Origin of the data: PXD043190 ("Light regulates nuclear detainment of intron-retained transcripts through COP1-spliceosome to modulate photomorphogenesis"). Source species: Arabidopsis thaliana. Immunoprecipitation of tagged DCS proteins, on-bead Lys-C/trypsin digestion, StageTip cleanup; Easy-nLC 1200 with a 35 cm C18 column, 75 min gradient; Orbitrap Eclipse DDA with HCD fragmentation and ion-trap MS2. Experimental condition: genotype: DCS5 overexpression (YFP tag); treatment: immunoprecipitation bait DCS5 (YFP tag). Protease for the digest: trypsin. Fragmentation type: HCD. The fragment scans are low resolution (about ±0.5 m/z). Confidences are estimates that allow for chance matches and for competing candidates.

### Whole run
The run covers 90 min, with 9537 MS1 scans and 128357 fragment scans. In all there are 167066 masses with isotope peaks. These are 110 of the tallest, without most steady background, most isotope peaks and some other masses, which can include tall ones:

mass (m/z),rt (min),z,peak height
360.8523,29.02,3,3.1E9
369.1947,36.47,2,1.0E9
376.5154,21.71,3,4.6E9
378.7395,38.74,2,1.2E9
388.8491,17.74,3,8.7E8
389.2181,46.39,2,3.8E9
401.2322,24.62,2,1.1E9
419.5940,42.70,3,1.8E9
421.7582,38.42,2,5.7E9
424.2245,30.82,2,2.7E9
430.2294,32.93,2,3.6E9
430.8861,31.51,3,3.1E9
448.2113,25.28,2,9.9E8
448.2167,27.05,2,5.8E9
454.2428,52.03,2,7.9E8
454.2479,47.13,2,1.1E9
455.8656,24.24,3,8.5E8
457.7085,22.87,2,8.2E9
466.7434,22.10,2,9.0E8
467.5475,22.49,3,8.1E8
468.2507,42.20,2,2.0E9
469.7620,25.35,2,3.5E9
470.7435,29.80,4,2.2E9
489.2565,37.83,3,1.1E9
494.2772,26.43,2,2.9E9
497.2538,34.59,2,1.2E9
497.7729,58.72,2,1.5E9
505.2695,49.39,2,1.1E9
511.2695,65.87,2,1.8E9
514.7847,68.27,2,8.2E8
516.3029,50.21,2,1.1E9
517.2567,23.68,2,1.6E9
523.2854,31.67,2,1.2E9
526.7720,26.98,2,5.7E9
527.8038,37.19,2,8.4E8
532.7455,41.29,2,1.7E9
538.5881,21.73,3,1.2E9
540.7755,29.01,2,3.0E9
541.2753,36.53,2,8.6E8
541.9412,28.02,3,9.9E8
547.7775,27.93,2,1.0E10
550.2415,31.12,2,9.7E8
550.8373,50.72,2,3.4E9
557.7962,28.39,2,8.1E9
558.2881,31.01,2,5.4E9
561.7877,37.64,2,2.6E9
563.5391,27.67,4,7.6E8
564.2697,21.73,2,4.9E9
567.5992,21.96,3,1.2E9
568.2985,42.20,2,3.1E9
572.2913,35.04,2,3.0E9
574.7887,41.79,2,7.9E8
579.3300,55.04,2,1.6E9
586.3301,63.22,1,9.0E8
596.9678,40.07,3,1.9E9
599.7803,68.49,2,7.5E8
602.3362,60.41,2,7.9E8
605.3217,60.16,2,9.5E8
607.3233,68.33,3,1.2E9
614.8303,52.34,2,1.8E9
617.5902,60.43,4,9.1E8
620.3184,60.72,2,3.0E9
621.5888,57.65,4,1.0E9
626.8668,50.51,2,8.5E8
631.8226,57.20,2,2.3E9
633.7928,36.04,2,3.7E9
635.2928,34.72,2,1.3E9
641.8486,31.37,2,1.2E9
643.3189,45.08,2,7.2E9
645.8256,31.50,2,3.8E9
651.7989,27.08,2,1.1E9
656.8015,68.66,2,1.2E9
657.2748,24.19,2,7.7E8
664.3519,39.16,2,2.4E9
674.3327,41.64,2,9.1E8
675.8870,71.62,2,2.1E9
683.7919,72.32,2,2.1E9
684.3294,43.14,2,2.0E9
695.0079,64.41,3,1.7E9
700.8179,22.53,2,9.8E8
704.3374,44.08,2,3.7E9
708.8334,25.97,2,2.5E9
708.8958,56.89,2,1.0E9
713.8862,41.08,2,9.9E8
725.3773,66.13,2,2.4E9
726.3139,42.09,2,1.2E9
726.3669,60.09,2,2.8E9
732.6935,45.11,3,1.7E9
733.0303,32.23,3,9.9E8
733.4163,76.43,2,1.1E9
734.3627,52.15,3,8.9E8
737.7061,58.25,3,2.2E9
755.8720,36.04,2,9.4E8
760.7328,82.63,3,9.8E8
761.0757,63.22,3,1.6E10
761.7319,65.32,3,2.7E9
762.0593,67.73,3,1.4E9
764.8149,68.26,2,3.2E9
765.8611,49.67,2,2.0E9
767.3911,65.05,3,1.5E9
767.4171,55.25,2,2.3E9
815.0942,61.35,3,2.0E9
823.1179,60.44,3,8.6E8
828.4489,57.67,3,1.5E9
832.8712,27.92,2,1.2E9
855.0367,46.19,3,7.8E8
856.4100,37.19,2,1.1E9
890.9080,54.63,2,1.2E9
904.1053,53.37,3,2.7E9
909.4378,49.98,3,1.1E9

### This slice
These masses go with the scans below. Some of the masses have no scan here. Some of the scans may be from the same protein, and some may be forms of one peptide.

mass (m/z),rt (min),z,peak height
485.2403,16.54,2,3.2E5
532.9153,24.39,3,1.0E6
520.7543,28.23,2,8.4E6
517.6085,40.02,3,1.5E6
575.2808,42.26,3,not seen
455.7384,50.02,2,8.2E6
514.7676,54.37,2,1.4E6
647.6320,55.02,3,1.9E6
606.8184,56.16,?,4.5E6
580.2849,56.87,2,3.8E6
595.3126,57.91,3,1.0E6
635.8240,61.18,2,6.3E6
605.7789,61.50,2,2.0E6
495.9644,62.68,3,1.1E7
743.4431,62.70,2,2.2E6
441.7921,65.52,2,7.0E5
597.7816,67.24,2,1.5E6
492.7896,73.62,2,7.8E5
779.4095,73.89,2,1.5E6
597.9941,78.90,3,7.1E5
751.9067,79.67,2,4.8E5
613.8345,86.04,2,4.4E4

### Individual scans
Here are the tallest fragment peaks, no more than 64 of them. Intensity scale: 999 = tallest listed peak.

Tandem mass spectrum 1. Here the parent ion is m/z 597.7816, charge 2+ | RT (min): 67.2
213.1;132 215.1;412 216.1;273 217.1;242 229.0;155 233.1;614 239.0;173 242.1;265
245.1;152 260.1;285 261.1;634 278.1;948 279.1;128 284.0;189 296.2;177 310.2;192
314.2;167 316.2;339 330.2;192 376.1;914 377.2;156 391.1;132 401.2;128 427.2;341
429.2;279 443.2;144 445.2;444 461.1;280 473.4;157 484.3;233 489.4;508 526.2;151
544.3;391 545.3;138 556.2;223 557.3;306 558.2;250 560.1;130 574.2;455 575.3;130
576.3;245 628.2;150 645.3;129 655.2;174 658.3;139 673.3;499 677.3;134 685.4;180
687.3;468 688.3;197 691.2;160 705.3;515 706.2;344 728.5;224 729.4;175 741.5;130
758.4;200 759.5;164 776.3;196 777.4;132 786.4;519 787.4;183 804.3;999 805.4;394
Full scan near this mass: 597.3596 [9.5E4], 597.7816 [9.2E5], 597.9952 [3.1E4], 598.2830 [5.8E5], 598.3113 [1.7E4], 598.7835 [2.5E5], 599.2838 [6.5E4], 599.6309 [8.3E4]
Fragment annotation:
- y3, 278.1
- y4, 391.1
- b2, 261.1
- b3, 376.1
- b5, 576.3
- b6, 705.3
- b7, 804.3
- y3-18, 260.1
- b7-18, 786.4
- a2, 233.1
- b3 iso1, 377.2
- b7-18 iso1, 787.4
- b7 iso1, 805.4
Likeliest peptide: MEDLSEVITSA
Estimated confidence: 0.99

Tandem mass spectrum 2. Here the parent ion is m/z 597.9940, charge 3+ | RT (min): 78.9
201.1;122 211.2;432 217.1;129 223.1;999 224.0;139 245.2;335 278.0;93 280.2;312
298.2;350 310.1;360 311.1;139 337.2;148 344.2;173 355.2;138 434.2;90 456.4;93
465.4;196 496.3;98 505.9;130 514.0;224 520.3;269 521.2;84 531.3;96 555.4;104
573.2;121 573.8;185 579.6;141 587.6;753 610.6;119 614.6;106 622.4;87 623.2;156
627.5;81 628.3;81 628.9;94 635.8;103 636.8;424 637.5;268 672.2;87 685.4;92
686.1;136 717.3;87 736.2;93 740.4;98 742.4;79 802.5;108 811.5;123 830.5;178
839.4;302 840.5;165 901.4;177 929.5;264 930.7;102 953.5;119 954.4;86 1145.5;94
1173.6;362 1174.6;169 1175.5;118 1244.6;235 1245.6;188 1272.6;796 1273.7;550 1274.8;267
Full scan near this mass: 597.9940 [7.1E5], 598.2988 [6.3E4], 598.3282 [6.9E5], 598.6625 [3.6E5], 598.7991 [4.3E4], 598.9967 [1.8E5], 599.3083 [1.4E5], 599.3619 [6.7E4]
Fragment annotation: none made
Likeliest peptide: none found

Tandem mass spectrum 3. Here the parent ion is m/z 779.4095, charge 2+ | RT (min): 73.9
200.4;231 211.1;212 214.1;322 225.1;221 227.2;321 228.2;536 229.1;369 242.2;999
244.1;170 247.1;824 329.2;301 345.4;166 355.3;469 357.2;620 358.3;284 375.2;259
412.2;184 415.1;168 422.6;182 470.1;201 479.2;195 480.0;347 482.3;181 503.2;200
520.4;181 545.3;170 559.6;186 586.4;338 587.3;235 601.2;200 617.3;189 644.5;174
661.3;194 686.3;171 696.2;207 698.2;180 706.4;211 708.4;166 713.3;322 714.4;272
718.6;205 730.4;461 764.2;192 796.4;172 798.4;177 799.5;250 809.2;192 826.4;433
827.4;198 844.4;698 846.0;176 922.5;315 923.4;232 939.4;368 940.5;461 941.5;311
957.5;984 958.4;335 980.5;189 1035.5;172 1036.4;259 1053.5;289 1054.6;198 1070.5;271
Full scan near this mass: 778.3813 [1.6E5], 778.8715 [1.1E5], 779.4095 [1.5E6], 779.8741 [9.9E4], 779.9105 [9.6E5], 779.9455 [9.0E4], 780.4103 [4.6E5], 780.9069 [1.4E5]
Fragment annotation: none made
Likeliest peptide: unidentified

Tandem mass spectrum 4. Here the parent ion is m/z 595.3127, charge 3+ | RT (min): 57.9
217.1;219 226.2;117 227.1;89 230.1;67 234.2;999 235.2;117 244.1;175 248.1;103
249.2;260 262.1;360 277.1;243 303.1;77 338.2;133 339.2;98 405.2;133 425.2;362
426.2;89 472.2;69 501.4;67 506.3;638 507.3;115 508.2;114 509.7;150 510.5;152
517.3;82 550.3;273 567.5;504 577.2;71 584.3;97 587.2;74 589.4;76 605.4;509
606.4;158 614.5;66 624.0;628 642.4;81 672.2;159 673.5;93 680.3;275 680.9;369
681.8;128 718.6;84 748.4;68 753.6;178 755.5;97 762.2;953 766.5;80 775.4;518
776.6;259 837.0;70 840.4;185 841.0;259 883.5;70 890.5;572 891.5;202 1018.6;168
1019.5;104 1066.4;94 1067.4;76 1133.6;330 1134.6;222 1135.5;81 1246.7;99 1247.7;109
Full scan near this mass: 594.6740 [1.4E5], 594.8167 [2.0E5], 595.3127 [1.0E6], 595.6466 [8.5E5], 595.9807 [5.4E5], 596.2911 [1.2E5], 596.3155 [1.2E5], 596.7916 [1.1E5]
Fragment annotation:
- y3, 405.2
- y4, 506.3
- y5, 605.4
- y5^2+, 303.1
- y6, 718.6
- y7, 775.4
- y8, 890.5
- y9, 1018.6
- y9^2+, 509.7
- y10, 1133.6
- y10^2+, 567.5
- y11, 1246.7
- y11^2+, 624.0
- y12^2+, 680.3
- y13^2+, 762.2
- b2, 262.1
- b3, 425.2
- b6, 766.5
- b9, 1066.4
- y5-18, 587.2
- b2-18, 244.1
- b6-18, 748.4
- a2, 234.2
- p-18^3+, 589.4
- b3 iso1, 426.2
- y4 iso1, 507.3
- y5 iso1, 606.4
- y7 iso1, 776.6
- y8 iso1, 891.5
- y9 iso1, 1019.5
- b9 iso1, 1067.4
- y10 iso1, 1134.6
Likeliest peptide: NFYLIDKDGLVTTER
Estimated confidence: 0.99

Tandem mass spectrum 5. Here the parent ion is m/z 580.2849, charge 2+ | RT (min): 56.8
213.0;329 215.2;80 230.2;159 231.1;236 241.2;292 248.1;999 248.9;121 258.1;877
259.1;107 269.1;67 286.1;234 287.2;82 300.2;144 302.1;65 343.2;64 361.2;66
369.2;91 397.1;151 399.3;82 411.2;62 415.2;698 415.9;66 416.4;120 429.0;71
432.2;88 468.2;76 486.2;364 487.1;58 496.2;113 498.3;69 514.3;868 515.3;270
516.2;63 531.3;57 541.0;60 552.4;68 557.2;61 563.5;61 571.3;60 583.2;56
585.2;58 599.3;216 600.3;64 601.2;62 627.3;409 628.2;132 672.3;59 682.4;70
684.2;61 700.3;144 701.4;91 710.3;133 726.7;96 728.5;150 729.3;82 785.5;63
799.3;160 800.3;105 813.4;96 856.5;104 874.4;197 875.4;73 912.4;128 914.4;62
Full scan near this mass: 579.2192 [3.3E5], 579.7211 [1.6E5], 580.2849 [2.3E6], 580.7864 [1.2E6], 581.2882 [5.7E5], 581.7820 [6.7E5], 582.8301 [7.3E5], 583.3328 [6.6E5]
Fragment annotation:
- y2, 248.1
- y3, 361.2
- y8, 874.4
- b2, 286.1
- b4, 498.3
- b5, 585.2
- b6, 700.3
- b7, 799.3
- b8, 912.4
- y2-18, 230.2
- y2-17, 231.1
- y3-18, 343.2
- b2-17, 269.1
- b6-18, 682.4
- a2, 258.1
- a6, 672.3
- p-18^2+, 571.3
- b7 iso1, 800.3
- y8 iso1, 875.4
Likeliest peptide: WVPDSDVITQ
Estimated confidence: 0.99

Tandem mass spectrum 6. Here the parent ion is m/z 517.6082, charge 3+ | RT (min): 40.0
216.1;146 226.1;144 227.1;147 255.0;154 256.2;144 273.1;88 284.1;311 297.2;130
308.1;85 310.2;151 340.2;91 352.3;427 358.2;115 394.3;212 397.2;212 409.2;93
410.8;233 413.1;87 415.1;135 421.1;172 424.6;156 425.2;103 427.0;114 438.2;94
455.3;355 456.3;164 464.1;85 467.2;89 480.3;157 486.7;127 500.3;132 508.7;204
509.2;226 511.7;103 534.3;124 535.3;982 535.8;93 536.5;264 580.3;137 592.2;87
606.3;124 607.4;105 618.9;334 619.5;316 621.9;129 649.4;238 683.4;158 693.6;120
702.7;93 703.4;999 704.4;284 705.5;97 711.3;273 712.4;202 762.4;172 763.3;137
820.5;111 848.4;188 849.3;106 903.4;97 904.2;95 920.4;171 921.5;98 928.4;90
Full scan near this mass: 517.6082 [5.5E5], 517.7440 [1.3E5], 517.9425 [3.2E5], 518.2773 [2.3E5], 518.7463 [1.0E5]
Fragment annotation:
- y2, 310.2
- y3, 438.2
- y4, 535.3
- y5, 606.3
- y6, 703.4
- y6^2+, 352.3
- y10^2+, 618.9
- b6, 711.3
- b7, 848.4
- b7^2+, 424.6
- b9^2+, 508.7
- b3-18, 297.2
- b5-18, 580.3
- p-18^3+, 511.7
- y6 iso1, 704.4
- b7 iso1, 849.3
Likeliest peptide: (ac)-GSKPWLHPAPQYK
Estimated confidence: 0.99

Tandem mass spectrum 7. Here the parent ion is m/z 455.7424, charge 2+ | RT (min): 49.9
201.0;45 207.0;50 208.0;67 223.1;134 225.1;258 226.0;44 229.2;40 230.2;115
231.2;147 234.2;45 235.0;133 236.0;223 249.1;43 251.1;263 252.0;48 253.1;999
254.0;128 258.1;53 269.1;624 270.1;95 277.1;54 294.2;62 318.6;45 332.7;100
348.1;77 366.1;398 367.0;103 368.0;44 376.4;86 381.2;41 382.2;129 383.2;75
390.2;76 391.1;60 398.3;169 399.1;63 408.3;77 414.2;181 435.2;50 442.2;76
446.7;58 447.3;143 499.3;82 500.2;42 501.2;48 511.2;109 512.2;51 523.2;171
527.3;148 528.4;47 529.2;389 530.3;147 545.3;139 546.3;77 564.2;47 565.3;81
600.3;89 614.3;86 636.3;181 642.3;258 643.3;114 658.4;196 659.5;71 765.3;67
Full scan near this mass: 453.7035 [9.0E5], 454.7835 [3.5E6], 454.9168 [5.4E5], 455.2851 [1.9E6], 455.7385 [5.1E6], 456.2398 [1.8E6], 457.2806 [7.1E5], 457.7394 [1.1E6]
Fragment annotation:
- y2, 269.1
- y3, 382.2
- y4, 545.3
- y5, 658.4
- y6^2+, 398.3
- b2, 253.1
- b3, 366.1
- b4, 529.2
- b5, 642.3
- y2-18, 251.1
- b2-18, 235.0
- b3-18, 348.1
- b4-18, 511.2
- a2, 225.1
- a4, 501.2
- a5, 614.3
- b3 iso1, 367.0
- b4-18 iso1, 512.2
- b4 iso1, 530.3
- b5 iso1, 643.3
- y5 iso1, 659.5
Likeliest peptide: DHIYLHL
Estimated confidence: 0.99

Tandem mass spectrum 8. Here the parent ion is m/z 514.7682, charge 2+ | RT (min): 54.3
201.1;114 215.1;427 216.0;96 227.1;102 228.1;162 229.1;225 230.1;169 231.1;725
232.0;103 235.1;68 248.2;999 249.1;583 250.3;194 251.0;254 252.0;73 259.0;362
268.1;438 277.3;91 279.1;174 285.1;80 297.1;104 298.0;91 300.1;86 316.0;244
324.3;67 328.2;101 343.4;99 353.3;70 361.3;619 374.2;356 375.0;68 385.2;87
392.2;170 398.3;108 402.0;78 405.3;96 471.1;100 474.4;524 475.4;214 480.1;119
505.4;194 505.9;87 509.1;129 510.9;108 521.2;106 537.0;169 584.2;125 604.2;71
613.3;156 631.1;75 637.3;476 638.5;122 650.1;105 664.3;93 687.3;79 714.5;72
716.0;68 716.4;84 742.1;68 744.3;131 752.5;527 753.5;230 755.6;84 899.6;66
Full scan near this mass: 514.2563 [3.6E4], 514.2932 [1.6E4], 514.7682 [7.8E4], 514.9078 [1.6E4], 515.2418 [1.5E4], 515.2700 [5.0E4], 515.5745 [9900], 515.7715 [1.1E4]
Fragment annotation:
- y2, 248.2
- y3, 361.3
- y4, 474.4
- y5, 637.3
- y6, 752.5
- y7, 899.6
- b2, 277.3
- b3, 392.2
- y2-17, 231.1
- b3-18, 374.2
- p-18^2+, 505.9
- b3-18 iso1, 375.0
- y4 iso1, 475.4
- y5 iso1, 638.5
- y6 iso1, 753.5
Likeliest peptide: EFDYLITK
Estimated confidence: 0.99

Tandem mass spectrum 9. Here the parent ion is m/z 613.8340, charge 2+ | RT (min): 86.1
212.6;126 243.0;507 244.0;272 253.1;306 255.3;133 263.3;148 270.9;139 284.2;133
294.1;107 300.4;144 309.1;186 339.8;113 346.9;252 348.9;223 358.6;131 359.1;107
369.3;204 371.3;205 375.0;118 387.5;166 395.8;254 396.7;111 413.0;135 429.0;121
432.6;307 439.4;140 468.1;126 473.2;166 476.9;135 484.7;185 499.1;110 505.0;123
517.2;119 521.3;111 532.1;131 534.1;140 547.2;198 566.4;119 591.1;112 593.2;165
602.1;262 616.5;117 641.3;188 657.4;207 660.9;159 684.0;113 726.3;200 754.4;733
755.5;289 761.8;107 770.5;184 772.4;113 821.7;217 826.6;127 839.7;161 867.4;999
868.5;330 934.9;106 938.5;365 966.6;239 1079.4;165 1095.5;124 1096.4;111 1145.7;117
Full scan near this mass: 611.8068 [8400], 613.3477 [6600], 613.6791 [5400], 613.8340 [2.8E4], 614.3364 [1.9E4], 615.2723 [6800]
Fragment annotation: none made
Likeliest peptide: none found

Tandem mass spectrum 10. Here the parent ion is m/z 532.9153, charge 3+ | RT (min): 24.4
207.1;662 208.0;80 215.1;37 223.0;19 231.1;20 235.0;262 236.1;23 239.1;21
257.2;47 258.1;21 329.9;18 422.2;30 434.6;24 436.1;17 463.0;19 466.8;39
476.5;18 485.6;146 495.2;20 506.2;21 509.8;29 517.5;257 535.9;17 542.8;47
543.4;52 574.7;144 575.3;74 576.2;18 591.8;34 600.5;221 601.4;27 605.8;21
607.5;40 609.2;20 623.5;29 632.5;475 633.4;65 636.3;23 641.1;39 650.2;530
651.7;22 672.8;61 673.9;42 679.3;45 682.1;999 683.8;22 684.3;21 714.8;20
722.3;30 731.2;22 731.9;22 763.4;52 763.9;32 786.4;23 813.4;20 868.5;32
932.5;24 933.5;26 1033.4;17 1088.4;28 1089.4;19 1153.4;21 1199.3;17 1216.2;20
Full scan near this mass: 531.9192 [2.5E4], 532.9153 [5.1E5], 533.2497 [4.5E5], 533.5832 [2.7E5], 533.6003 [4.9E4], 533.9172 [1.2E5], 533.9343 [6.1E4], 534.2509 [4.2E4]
Fragment annotation:
- y3, 422.2
- y5, 679.3
- y7, 932.5
- y7^2+, 466.8
- y8^2+, 517.5
- y9^2+, 574.7
- y10^2+, 632.5
- y11^2+, 682.1
- y12^2+, 763.4
- b2, 235.0
- y2-18, 257.2
- a2, 207.1
Likeliest peptide: AYVDDTPREQM(ox)QK
Estimated confidence: 0.99

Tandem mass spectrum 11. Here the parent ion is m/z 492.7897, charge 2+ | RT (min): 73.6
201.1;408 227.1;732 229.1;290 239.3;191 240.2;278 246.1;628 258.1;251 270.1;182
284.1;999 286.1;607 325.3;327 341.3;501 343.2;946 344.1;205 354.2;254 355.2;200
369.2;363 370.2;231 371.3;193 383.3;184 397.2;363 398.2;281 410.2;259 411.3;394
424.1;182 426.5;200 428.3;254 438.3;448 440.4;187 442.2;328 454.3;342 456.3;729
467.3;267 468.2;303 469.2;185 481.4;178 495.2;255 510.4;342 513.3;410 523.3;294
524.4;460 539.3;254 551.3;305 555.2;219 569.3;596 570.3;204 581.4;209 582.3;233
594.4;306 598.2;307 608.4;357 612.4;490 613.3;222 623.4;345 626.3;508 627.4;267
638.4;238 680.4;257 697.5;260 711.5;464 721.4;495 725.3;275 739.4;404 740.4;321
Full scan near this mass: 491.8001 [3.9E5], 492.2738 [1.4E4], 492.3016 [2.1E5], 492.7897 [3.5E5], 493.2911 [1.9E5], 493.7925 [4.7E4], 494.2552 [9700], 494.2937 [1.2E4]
Fragment annotation:
- y2, 246.1
- b2, 227.1
- b3, 284.1
- b4, 397.2
- b5, 454.3
- b6, 569.3
- b8, 739.4
- y2-17, 229.1
- b6 iso1, 570.3
Likeliest peptide: ILGLGDLGVQ
Estimated confidence: 0.95

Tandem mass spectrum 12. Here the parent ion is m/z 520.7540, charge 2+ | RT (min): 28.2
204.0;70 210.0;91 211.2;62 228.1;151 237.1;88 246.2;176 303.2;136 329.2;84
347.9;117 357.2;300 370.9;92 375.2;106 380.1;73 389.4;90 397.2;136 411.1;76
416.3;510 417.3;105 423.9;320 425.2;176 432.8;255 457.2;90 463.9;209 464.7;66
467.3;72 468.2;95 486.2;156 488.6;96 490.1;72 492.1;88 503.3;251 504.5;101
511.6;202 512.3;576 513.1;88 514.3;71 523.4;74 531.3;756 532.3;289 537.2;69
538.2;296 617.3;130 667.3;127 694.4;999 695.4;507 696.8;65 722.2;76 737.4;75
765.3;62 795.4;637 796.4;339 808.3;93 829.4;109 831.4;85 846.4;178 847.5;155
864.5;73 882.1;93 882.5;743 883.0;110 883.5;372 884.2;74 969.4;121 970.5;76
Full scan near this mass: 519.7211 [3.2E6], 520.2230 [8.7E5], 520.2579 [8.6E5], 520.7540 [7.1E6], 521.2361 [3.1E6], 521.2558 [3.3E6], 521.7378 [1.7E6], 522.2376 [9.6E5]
Fragment annotation:
- y2, 303.2
- y3, 416.3
- y4, 531.3
- y5, 694.4
- y5^2+, 347.9
- y6, 795.4
- y7, 882.5
- y8, 969.4
- b3, 246.2
- y7-18, 864.5
- b3-18, 228.1
- b4-18, 329.2
- b5-18, 492.1
- y3 iso1, 417.3
- y4 iso1, 532.3
- y5 iso1, 695.4
- y6 iso1, 796.4
- y8 iso1, 970.5
Likeliest peptide: ASSTYDLQR
Estimated confidence: 0.99

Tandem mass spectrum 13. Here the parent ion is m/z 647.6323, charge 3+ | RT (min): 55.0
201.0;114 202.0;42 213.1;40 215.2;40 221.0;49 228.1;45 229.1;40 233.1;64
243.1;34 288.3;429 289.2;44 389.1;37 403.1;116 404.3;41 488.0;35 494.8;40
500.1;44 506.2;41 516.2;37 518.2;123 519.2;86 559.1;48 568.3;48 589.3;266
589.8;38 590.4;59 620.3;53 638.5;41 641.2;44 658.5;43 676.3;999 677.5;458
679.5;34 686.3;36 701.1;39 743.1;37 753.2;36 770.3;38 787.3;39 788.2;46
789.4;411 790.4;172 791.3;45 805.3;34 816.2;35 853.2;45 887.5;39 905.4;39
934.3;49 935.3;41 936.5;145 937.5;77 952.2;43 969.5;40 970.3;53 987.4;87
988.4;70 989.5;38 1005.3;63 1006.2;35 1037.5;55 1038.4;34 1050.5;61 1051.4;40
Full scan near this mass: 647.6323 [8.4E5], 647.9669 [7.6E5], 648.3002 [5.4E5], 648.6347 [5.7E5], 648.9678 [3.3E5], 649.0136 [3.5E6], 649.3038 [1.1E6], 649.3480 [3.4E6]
Fragment annotation:
- y2, 288.3
- y3, 403.1
- y4, 518.2
- y5, 589.3
- y6, 676.3
- y7, 789.4
- y8, 936.5
- y9, 1037.5
- b2, 201.0
- b5, 516.2
- b10, 1005.3
- b10-18, 987.4
- y3 iso1, 404.3
- y6 iso1, 677.5
- y7 iso1, 790.4
- y8 iso1, 937.5
- b10 iso1, 1006.2
- y9 iso1, 1038.4
Likeliest peptide: SISNNSDGETFISADDLR
Estimated confidence: 0.99

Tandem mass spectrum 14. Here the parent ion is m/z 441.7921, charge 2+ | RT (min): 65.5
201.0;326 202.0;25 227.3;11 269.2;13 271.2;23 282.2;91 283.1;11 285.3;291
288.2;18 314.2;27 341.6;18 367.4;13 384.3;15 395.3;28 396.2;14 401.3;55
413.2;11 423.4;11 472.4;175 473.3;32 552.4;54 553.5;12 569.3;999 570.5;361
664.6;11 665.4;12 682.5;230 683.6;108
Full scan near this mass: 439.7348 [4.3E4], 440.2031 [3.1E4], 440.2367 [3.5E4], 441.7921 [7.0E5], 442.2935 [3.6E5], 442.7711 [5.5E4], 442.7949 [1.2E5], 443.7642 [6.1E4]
Fragment annotation:
- y2, 288.2
- y3, 401.3
- y4, 472.4
- y5, 569.3
- y5^2+, 285.3
- y6, 682.5
- b2, 201.0
- b3, 314.2
- y2-17, 271.2
- y5-17, 552.4
- y4 iso1, 473.3
- y5-17 iso1, 553.5
- y5 iso1, 570.5
- y6 iso1, 683.6
Likeliest peptide: SLLPALLR
Estimated confidence: 0.99

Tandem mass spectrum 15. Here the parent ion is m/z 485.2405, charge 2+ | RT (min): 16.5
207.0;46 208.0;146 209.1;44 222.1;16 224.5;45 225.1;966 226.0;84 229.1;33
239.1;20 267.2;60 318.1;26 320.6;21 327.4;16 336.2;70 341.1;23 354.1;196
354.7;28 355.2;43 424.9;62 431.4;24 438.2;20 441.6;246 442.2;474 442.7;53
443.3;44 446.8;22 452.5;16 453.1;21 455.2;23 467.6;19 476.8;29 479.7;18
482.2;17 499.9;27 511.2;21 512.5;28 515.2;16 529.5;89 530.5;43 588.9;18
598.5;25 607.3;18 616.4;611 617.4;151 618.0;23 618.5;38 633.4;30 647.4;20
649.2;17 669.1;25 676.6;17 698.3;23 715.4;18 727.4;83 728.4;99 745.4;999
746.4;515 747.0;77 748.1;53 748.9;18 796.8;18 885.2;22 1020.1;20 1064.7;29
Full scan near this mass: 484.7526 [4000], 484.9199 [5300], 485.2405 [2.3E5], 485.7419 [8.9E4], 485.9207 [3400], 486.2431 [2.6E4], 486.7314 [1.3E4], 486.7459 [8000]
Fragment annotation:
- y4, 442.2
- y5, 529.5
- y6, 616.4
- y7, 745.4
- b2, 225.1
- b3, 354.1
- y2-17, 229.1
- y6-18, 598.5
- y7-18, 727.4
- y7-17, 728.4
- b2-18, 207.0
- b2-17, 208.0
- b3-18, 336.2
- y6 iso1, 617.4
- y7 iso1, 746.4
Likeliest peptide: SHESSPVAR
Estimated confidence: 0.99

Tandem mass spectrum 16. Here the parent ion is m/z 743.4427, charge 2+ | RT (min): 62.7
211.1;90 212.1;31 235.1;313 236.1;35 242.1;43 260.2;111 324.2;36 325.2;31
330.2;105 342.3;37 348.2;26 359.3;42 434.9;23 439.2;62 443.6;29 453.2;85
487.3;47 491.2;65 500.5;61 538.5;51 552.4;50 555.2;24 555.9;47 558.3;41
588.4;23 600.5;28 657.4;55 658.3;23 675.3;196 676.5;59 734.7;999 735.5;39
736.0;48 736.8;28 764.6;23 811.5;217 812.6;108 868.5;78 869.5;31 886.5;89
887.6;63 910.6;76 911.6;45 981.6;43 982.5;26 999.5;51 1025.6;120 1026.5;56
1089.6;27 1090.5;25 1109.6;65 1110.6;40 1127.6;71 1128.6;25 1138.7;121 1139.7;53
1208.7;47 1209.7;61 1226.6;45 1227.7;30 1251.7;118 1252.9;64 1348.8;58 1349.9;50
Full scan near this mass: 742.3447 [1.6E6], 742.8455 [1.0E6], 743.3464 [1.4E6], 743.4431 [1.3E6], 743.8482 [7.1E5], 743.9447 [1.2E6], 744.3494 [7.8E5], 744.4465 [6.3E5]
Fragment annotation:
- y2, 260.2
- y3, 359.3
- y4, 487.3
- y5, 600.5
- y7, 811.5
- y8, 910.6
- y9, 1025.6
- y10, 1138.7
- y11, 1251.7
- y12, 1348.8
- b2, 235.1
- b3, 348.2
- b8, 886.5
- b9, 999.5
- b10, 1127.6
- b11, 1226.6
- y2-18, 242.1
- y3-17, 342.3
- b3-18, 330.2
- b5-18, 558.3
- b6-18, 657.4
- b8-18, 868.5
- b9-18, 981.6
- b10-18, 1109.6
- b11-18, 1208.7
- b11-17, 1209.7
- b6 or y12^2+, 675.3
- p-18^2+, 734.7
- b6-18 iso1, 658.3
- y7 iso1, 812.6
- b8 iso1, 887.6
- y8 iso1, 911.6
- y9 iso1, 1026.5
- b10 iso1, 1128.6
- y10 iso1, 1139.7
- b11 iso1, 1227.7
- y11 iso1, 1252.9
- y12 iso1, 1349.9
Likeliest peptide: HPLIDVPNLQVIK
Estimated confidence: 0.99

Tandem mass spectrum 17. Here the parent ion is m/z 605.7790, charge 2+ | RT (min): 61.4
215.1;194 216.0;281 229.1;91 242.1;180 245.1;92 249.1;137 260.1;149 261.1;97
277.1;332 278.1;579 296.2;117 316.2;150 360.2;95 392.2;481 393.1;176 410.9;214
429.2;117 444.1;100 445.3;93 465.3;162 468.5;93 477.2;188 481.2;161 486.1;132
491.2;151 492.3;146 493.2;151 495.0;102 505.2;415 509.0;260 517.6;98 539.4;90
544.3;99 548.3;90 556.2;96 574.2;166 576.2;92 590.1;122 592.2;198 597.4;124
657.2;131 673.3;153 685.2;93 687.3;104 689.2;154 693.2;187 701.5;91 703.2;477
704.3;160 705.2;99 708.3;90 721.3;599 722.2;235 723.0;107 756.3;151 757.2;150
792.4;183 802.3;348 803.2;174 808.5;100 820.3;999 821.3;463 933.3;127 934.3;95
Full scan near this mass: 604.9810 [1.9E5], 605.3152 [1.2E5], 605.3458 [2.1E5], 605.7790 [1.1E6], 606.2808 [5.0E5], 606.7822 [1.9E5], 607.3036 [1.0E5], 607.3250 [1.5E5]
Against scan 1, this peptide measures about 15.99 Da heavier. Shared peaks include scan 1's y3. Moved by the same mass: scan 1's b2 to 277.1, b3 to 392.2, b5 to 592.2, b6 to 721.3, b7 to 820.3.
Fragment annotation:
- y3, 278.1
- b2, 277.1
- b3, 392.2
- b4, 505.2
- b5, 592.2
- b6, 721.3
- b7, 820.3
- y3-18, 260.1
- b5-18, 574.2
- b6-18, 703.2
- b7-18, 802.3
- a2, 249.1
- a4, 477.2
- b3 iso1, 393.1
- b6-18 iso1, 704.3
- b6 iso1, 722.2
- b7-18 iso1, 803.2
- b7 iso1, 821.3
Likeliest peptide: M(ox)EDLSEVITSA
Estimated confidence: 0.99

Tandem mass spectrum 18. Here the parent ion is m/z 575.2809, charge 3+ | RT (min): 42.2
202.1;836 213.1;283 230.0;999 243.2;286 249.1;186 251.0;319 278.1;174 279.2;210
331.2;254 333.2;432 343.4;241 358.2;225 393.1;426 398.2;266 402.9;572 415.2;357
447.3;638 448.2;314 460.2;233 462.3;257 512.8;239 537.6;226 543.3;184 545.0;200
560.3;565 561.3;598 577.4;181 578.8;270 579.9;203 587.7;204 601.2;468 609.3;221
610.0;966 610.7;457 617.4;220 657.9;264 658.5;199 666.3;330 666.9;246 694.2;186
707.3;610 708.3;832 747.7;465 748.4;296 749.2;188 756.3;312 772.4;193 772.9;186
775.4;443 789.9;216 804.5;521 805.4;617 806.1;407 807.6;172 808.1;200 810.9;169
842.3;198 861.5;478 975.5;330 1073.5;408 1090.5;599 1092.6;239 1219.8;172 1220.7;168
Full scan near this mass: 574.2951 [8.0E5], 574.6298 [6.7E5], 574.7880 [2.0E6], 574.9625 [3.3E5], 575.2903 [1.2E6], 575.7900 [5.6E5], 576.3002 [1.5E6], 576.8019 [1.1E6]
Fragment annotation:
- y3, 333.2
- y4, 447.3
- y5, 560.3
- y6, 707.3
- y7, 804.5
- y7^2+, 402.9
- y8, 861.5
- y9, 975.5
- y10, 1090.5
- y11^2+, 610.0
- y12^2+, 666.3
- y13^2+, 747.7
- y14^2+, 805.4
- b2, 230.0
- b3, 393.1
- y5-17, 543.3
- b2-17, 213.1
- b5-17, 617.4
- a2, 202.1
- y14^3+ or y10-17^2+, 537.6
Likeliest peptide: NDYIKDNGPFINGEK
Estimated confidence: 0.99

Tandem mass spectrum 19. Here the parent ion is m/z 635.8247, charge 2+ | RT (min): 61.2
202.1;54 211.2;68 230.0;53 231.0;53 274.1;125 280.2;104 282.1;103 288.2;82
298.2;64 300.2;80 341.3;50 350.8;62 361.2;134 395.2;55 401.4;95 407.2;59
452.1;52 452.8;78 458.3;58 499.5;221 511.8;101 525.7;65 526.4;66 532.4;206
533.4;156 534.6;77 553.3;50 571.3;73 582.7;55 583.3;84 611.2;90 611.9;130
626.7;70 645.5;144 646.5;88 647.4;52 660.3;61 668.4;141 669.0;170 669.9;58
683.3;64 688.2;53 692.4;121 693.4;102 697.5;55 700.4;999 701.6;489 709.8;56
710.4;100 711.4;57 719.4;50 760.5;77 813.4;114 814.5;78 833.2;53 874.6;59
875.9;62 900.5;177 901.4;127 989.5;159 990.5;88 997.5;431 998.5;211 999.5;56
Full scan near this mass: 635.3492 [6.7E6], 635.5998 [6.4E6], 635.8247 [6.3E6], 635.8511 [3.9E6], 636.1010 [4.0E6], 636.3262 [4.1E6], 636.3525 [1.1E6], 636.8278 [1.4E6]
Fragment annotation:
- y2, 361.2
- y5, 700.4
- y5^2+, 350.8
- y6, 813.4
- y7, 900.5
- y8, 997.5
- y8^2+, 499.5
- b3, 274.1
- b5, 458.3
- b6, 571.3
- b7, 668.4
- y5-17, 683.3
- y10-18^2+, 583.3
- b6-18, 553.3
- y7 iso1, 901.4
- y8 iso1, 998.5
Likeliest peptide: SADPSLPLEWR
Estimated confidence: 0.99

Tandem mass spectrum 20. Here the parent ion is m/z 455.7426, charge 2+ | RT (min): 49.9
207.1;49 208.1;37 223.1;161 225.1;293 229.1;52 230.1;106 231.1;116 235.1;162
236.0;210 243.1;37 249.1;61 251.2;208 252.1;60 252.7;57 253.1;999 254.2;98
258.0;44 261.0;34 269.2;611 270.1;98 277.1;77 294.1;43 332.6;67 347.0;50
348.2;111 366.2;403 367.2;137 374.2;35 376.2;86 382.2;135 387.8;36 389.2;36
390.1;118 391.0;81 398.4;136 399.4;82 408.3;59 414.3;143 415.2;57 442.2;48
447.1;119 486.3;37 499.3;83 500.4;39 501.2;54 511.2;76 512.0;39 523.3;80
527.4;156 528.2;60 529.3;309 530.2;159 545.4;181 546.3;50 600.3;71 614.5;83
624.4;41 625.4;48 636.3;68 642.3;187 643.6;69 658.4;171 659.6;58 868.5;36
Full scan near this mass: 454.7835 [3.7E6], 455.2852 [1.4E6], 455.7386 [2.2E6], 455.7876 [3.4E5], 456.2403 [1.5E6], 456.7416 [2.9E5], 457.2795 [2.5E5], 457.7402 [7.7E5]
Same precursor as scan 7 and at about the same time. Shared peaks include that scan's b3, b4, b5, y2, y3, y4, y5 and y6^2+.
Fragment annotation:
- y2, 269.2
- y3, 382.2
- y4, 545.4
- y5, 658.4
- y6^2+, 398.4
- b2, 253.1
- b3, 366.2
- b4, 529.3
- b5, 642.3
- y2-18, 251.2
- b2-18, 235.1
- b3-18, 348.2
- b4-18, 511.2
- b5-18, 624.4
- a2, 225.1
- a4, 501.2
- b3 iso1, 367.2
- y4 iso1, 546.3
Likeliest peptide: DHIYLHL
Estimated confidence: 0.99

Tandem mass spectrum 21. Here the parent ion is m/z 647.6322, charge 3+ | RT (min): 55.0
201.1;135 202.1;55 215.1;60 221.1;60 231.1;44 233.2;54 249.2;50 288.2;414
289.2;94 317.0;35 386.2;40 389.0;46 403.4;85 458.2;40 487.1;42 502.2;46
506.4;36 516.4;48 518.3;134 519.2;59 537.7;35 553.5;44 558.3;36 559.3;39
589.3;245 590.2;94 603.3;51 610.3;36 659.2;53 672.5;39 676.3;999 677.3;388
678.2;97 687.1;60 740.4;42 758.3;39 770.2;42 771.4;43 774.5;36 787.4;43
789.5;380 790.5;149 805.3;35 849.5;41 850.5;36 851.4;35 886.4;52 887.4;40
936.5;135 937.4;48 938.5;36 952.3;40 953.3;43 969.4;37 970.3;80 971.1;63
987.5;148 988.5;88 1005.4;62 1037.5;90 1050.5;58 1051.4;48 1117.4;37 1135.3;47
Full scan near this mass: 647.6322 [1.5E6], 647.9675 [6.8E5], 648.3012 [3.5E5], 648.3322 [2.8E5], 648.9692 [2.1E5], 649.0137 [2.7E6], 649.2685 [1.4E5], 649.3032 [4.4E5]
Same precursor as scan 13 and at about the same time. Recurring here: that scan's b10, y3, y4, y5, y6, y7, y8 and y9.
Fragment annotation:
- y3, 403.4
- y4, 518.3
- y5, 589.3
- y6, 676.3
- y7, 789.5
- y8, 936.5
- y9, 1037.5
- b2, 201.1
- b6, 603.3
- b10, 1005.4
- y7-18, 771.4
- b8-17, 758.3
- b10-18, 987.5
- y2 or b3, 288.2
- y5 iso1, 590.2
- y6 iso1, 677.3
- y7 iso1, 790.5
- y8 iso1, 937.4
- b10-18 iso1, 988.5
Likeliest peptide: SISNNSDGETFISADDLR
Estimated confidence: 0.99

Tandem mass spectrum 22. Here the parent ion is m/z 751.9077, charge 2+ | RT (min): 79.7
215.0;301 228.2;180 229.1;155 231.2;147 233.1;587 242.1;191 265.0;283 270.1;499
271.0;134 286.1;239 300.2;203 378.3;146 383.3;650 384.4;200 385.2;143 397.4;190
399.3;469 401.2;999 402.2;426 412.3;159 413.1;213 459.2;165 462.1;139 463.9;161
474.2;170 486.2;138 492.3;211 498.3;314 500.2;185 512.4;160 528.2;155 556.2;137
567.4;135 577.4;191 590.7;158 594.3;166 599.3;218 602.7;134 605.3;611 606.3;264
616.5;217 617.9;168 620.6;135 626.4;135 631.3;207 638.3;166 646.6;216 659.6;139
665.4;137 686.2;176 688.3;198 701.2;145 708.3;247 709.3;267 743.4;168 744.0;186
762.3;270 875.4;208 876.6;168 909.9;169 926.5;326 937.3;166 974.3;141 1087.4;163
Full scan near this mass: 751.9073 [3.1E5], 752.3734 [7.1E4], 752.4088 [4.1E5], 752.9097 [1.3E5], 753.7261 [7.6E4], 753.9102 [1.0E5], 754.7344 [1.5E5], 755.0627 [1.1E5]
Fragment annotation:
- y2, 233.1
- y4, 401.2
- y5, 500.2
- y6, 599.3
- b2, 265.0
- b3, 378.3
- b4, 492.3
- b5, 605.3
- y3-18, 286.1
- b4-18, 474.2
- a5, 577.4
- b5 iso1, 606.3
Likeliest peptide: TYLNLPSDVVPATL
Estimated confidence: 0.99

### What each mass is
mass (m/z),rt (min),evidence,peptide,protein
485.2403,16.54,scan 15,SHESSPVAR,PP2AB1
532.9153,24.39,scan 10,AYVDDTPREQM(ox)QK,At5g26710
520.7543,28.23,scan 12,ASSTYDLQR,RPP3B
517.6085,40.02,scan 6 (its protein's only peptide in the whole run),(ac)-GSKPWLHPAPQYK,BSL1 (rests on one peptide)
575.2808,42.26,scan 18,NDYIKDNGPFINGEK,Valyl-tRNA synthetase (A0A7G2F850)
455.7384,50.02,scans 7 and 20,DHIYLHL,SDH1-1
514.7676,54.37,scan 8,EFDYLITK,At5g26710
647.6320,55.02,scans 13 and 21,SISNNSDGETFISADDLR,PP2AB1
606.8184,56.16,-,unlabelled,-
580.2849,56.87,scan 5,WVPDSDVITQ,Valyl-tRNA synthetase (A0A7G2F850)
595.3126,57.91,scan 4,NFYLIDKDGLVTTER,NAD-ME2
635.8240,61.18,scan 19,SADPSLPLEWR,PP2AB1
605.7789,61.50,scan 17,M(ox)EDLSEVITSA,PP2AB1
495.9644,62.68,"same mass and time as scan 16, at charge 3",HPLIDVPNLQVIK,RPS10C (or a close relative)
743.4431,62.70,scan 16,HPLIDVPNLQVIK,RPS10C (or a close relative)
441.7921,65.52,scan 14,SLLPALLR,CLASP
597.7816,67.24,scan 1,MEDLSEVITSA,PP2AB1
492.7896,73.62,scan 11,ILGLGDLGVQ,NAD-ME2
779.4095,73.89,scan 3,unlabelled,-
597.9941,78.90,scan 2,unlabelled,-
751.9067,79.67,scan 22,TYLNLPSDVVPATL,RPS10C (or a close relative)
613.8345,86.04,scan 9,unlabelled,-

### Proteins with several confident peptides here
- Scans 1, 13, 15, 17, 19 and 21: 4 peptides of Serine/threonine protein phosphatase 2A 55 kDa regulatory subunit B alpha isoform (PP2AB1, Q38821). These scans cover residues 11-21, 216-224, 239-256 and 279-289 of its 513 residues.
- Scans 4 and 11: 2 peptides of NAD-dependent malic enzyme 2, mitochondrial (NAD-ME2, Q8L7K9). These scans cover residues 190-199 and 367-381 of its 607 residues.
- Scans 5 and 18: 2 peptides of Valyl-tRNA synthetase (AT9943_LOCUS19329, A0A7G2F850). These scans cover residues 630-639 and 692-706 of its 2462 residues.
- Scans 8 and 10: 2 peptides of Glutamate--tRNA ligase, cytoplasmic (At5g26710, O82462). These scans cover residues 305-317 and 641-648 of its 719 residues.
- Scans 16 and 22: 2 peptides of Small ribosomal subunit protein eS10x (RPS10C, Q9LTF2). These scans cover residues 32-44 and 78-91 of its 179 residues. Each could also come from a close relative.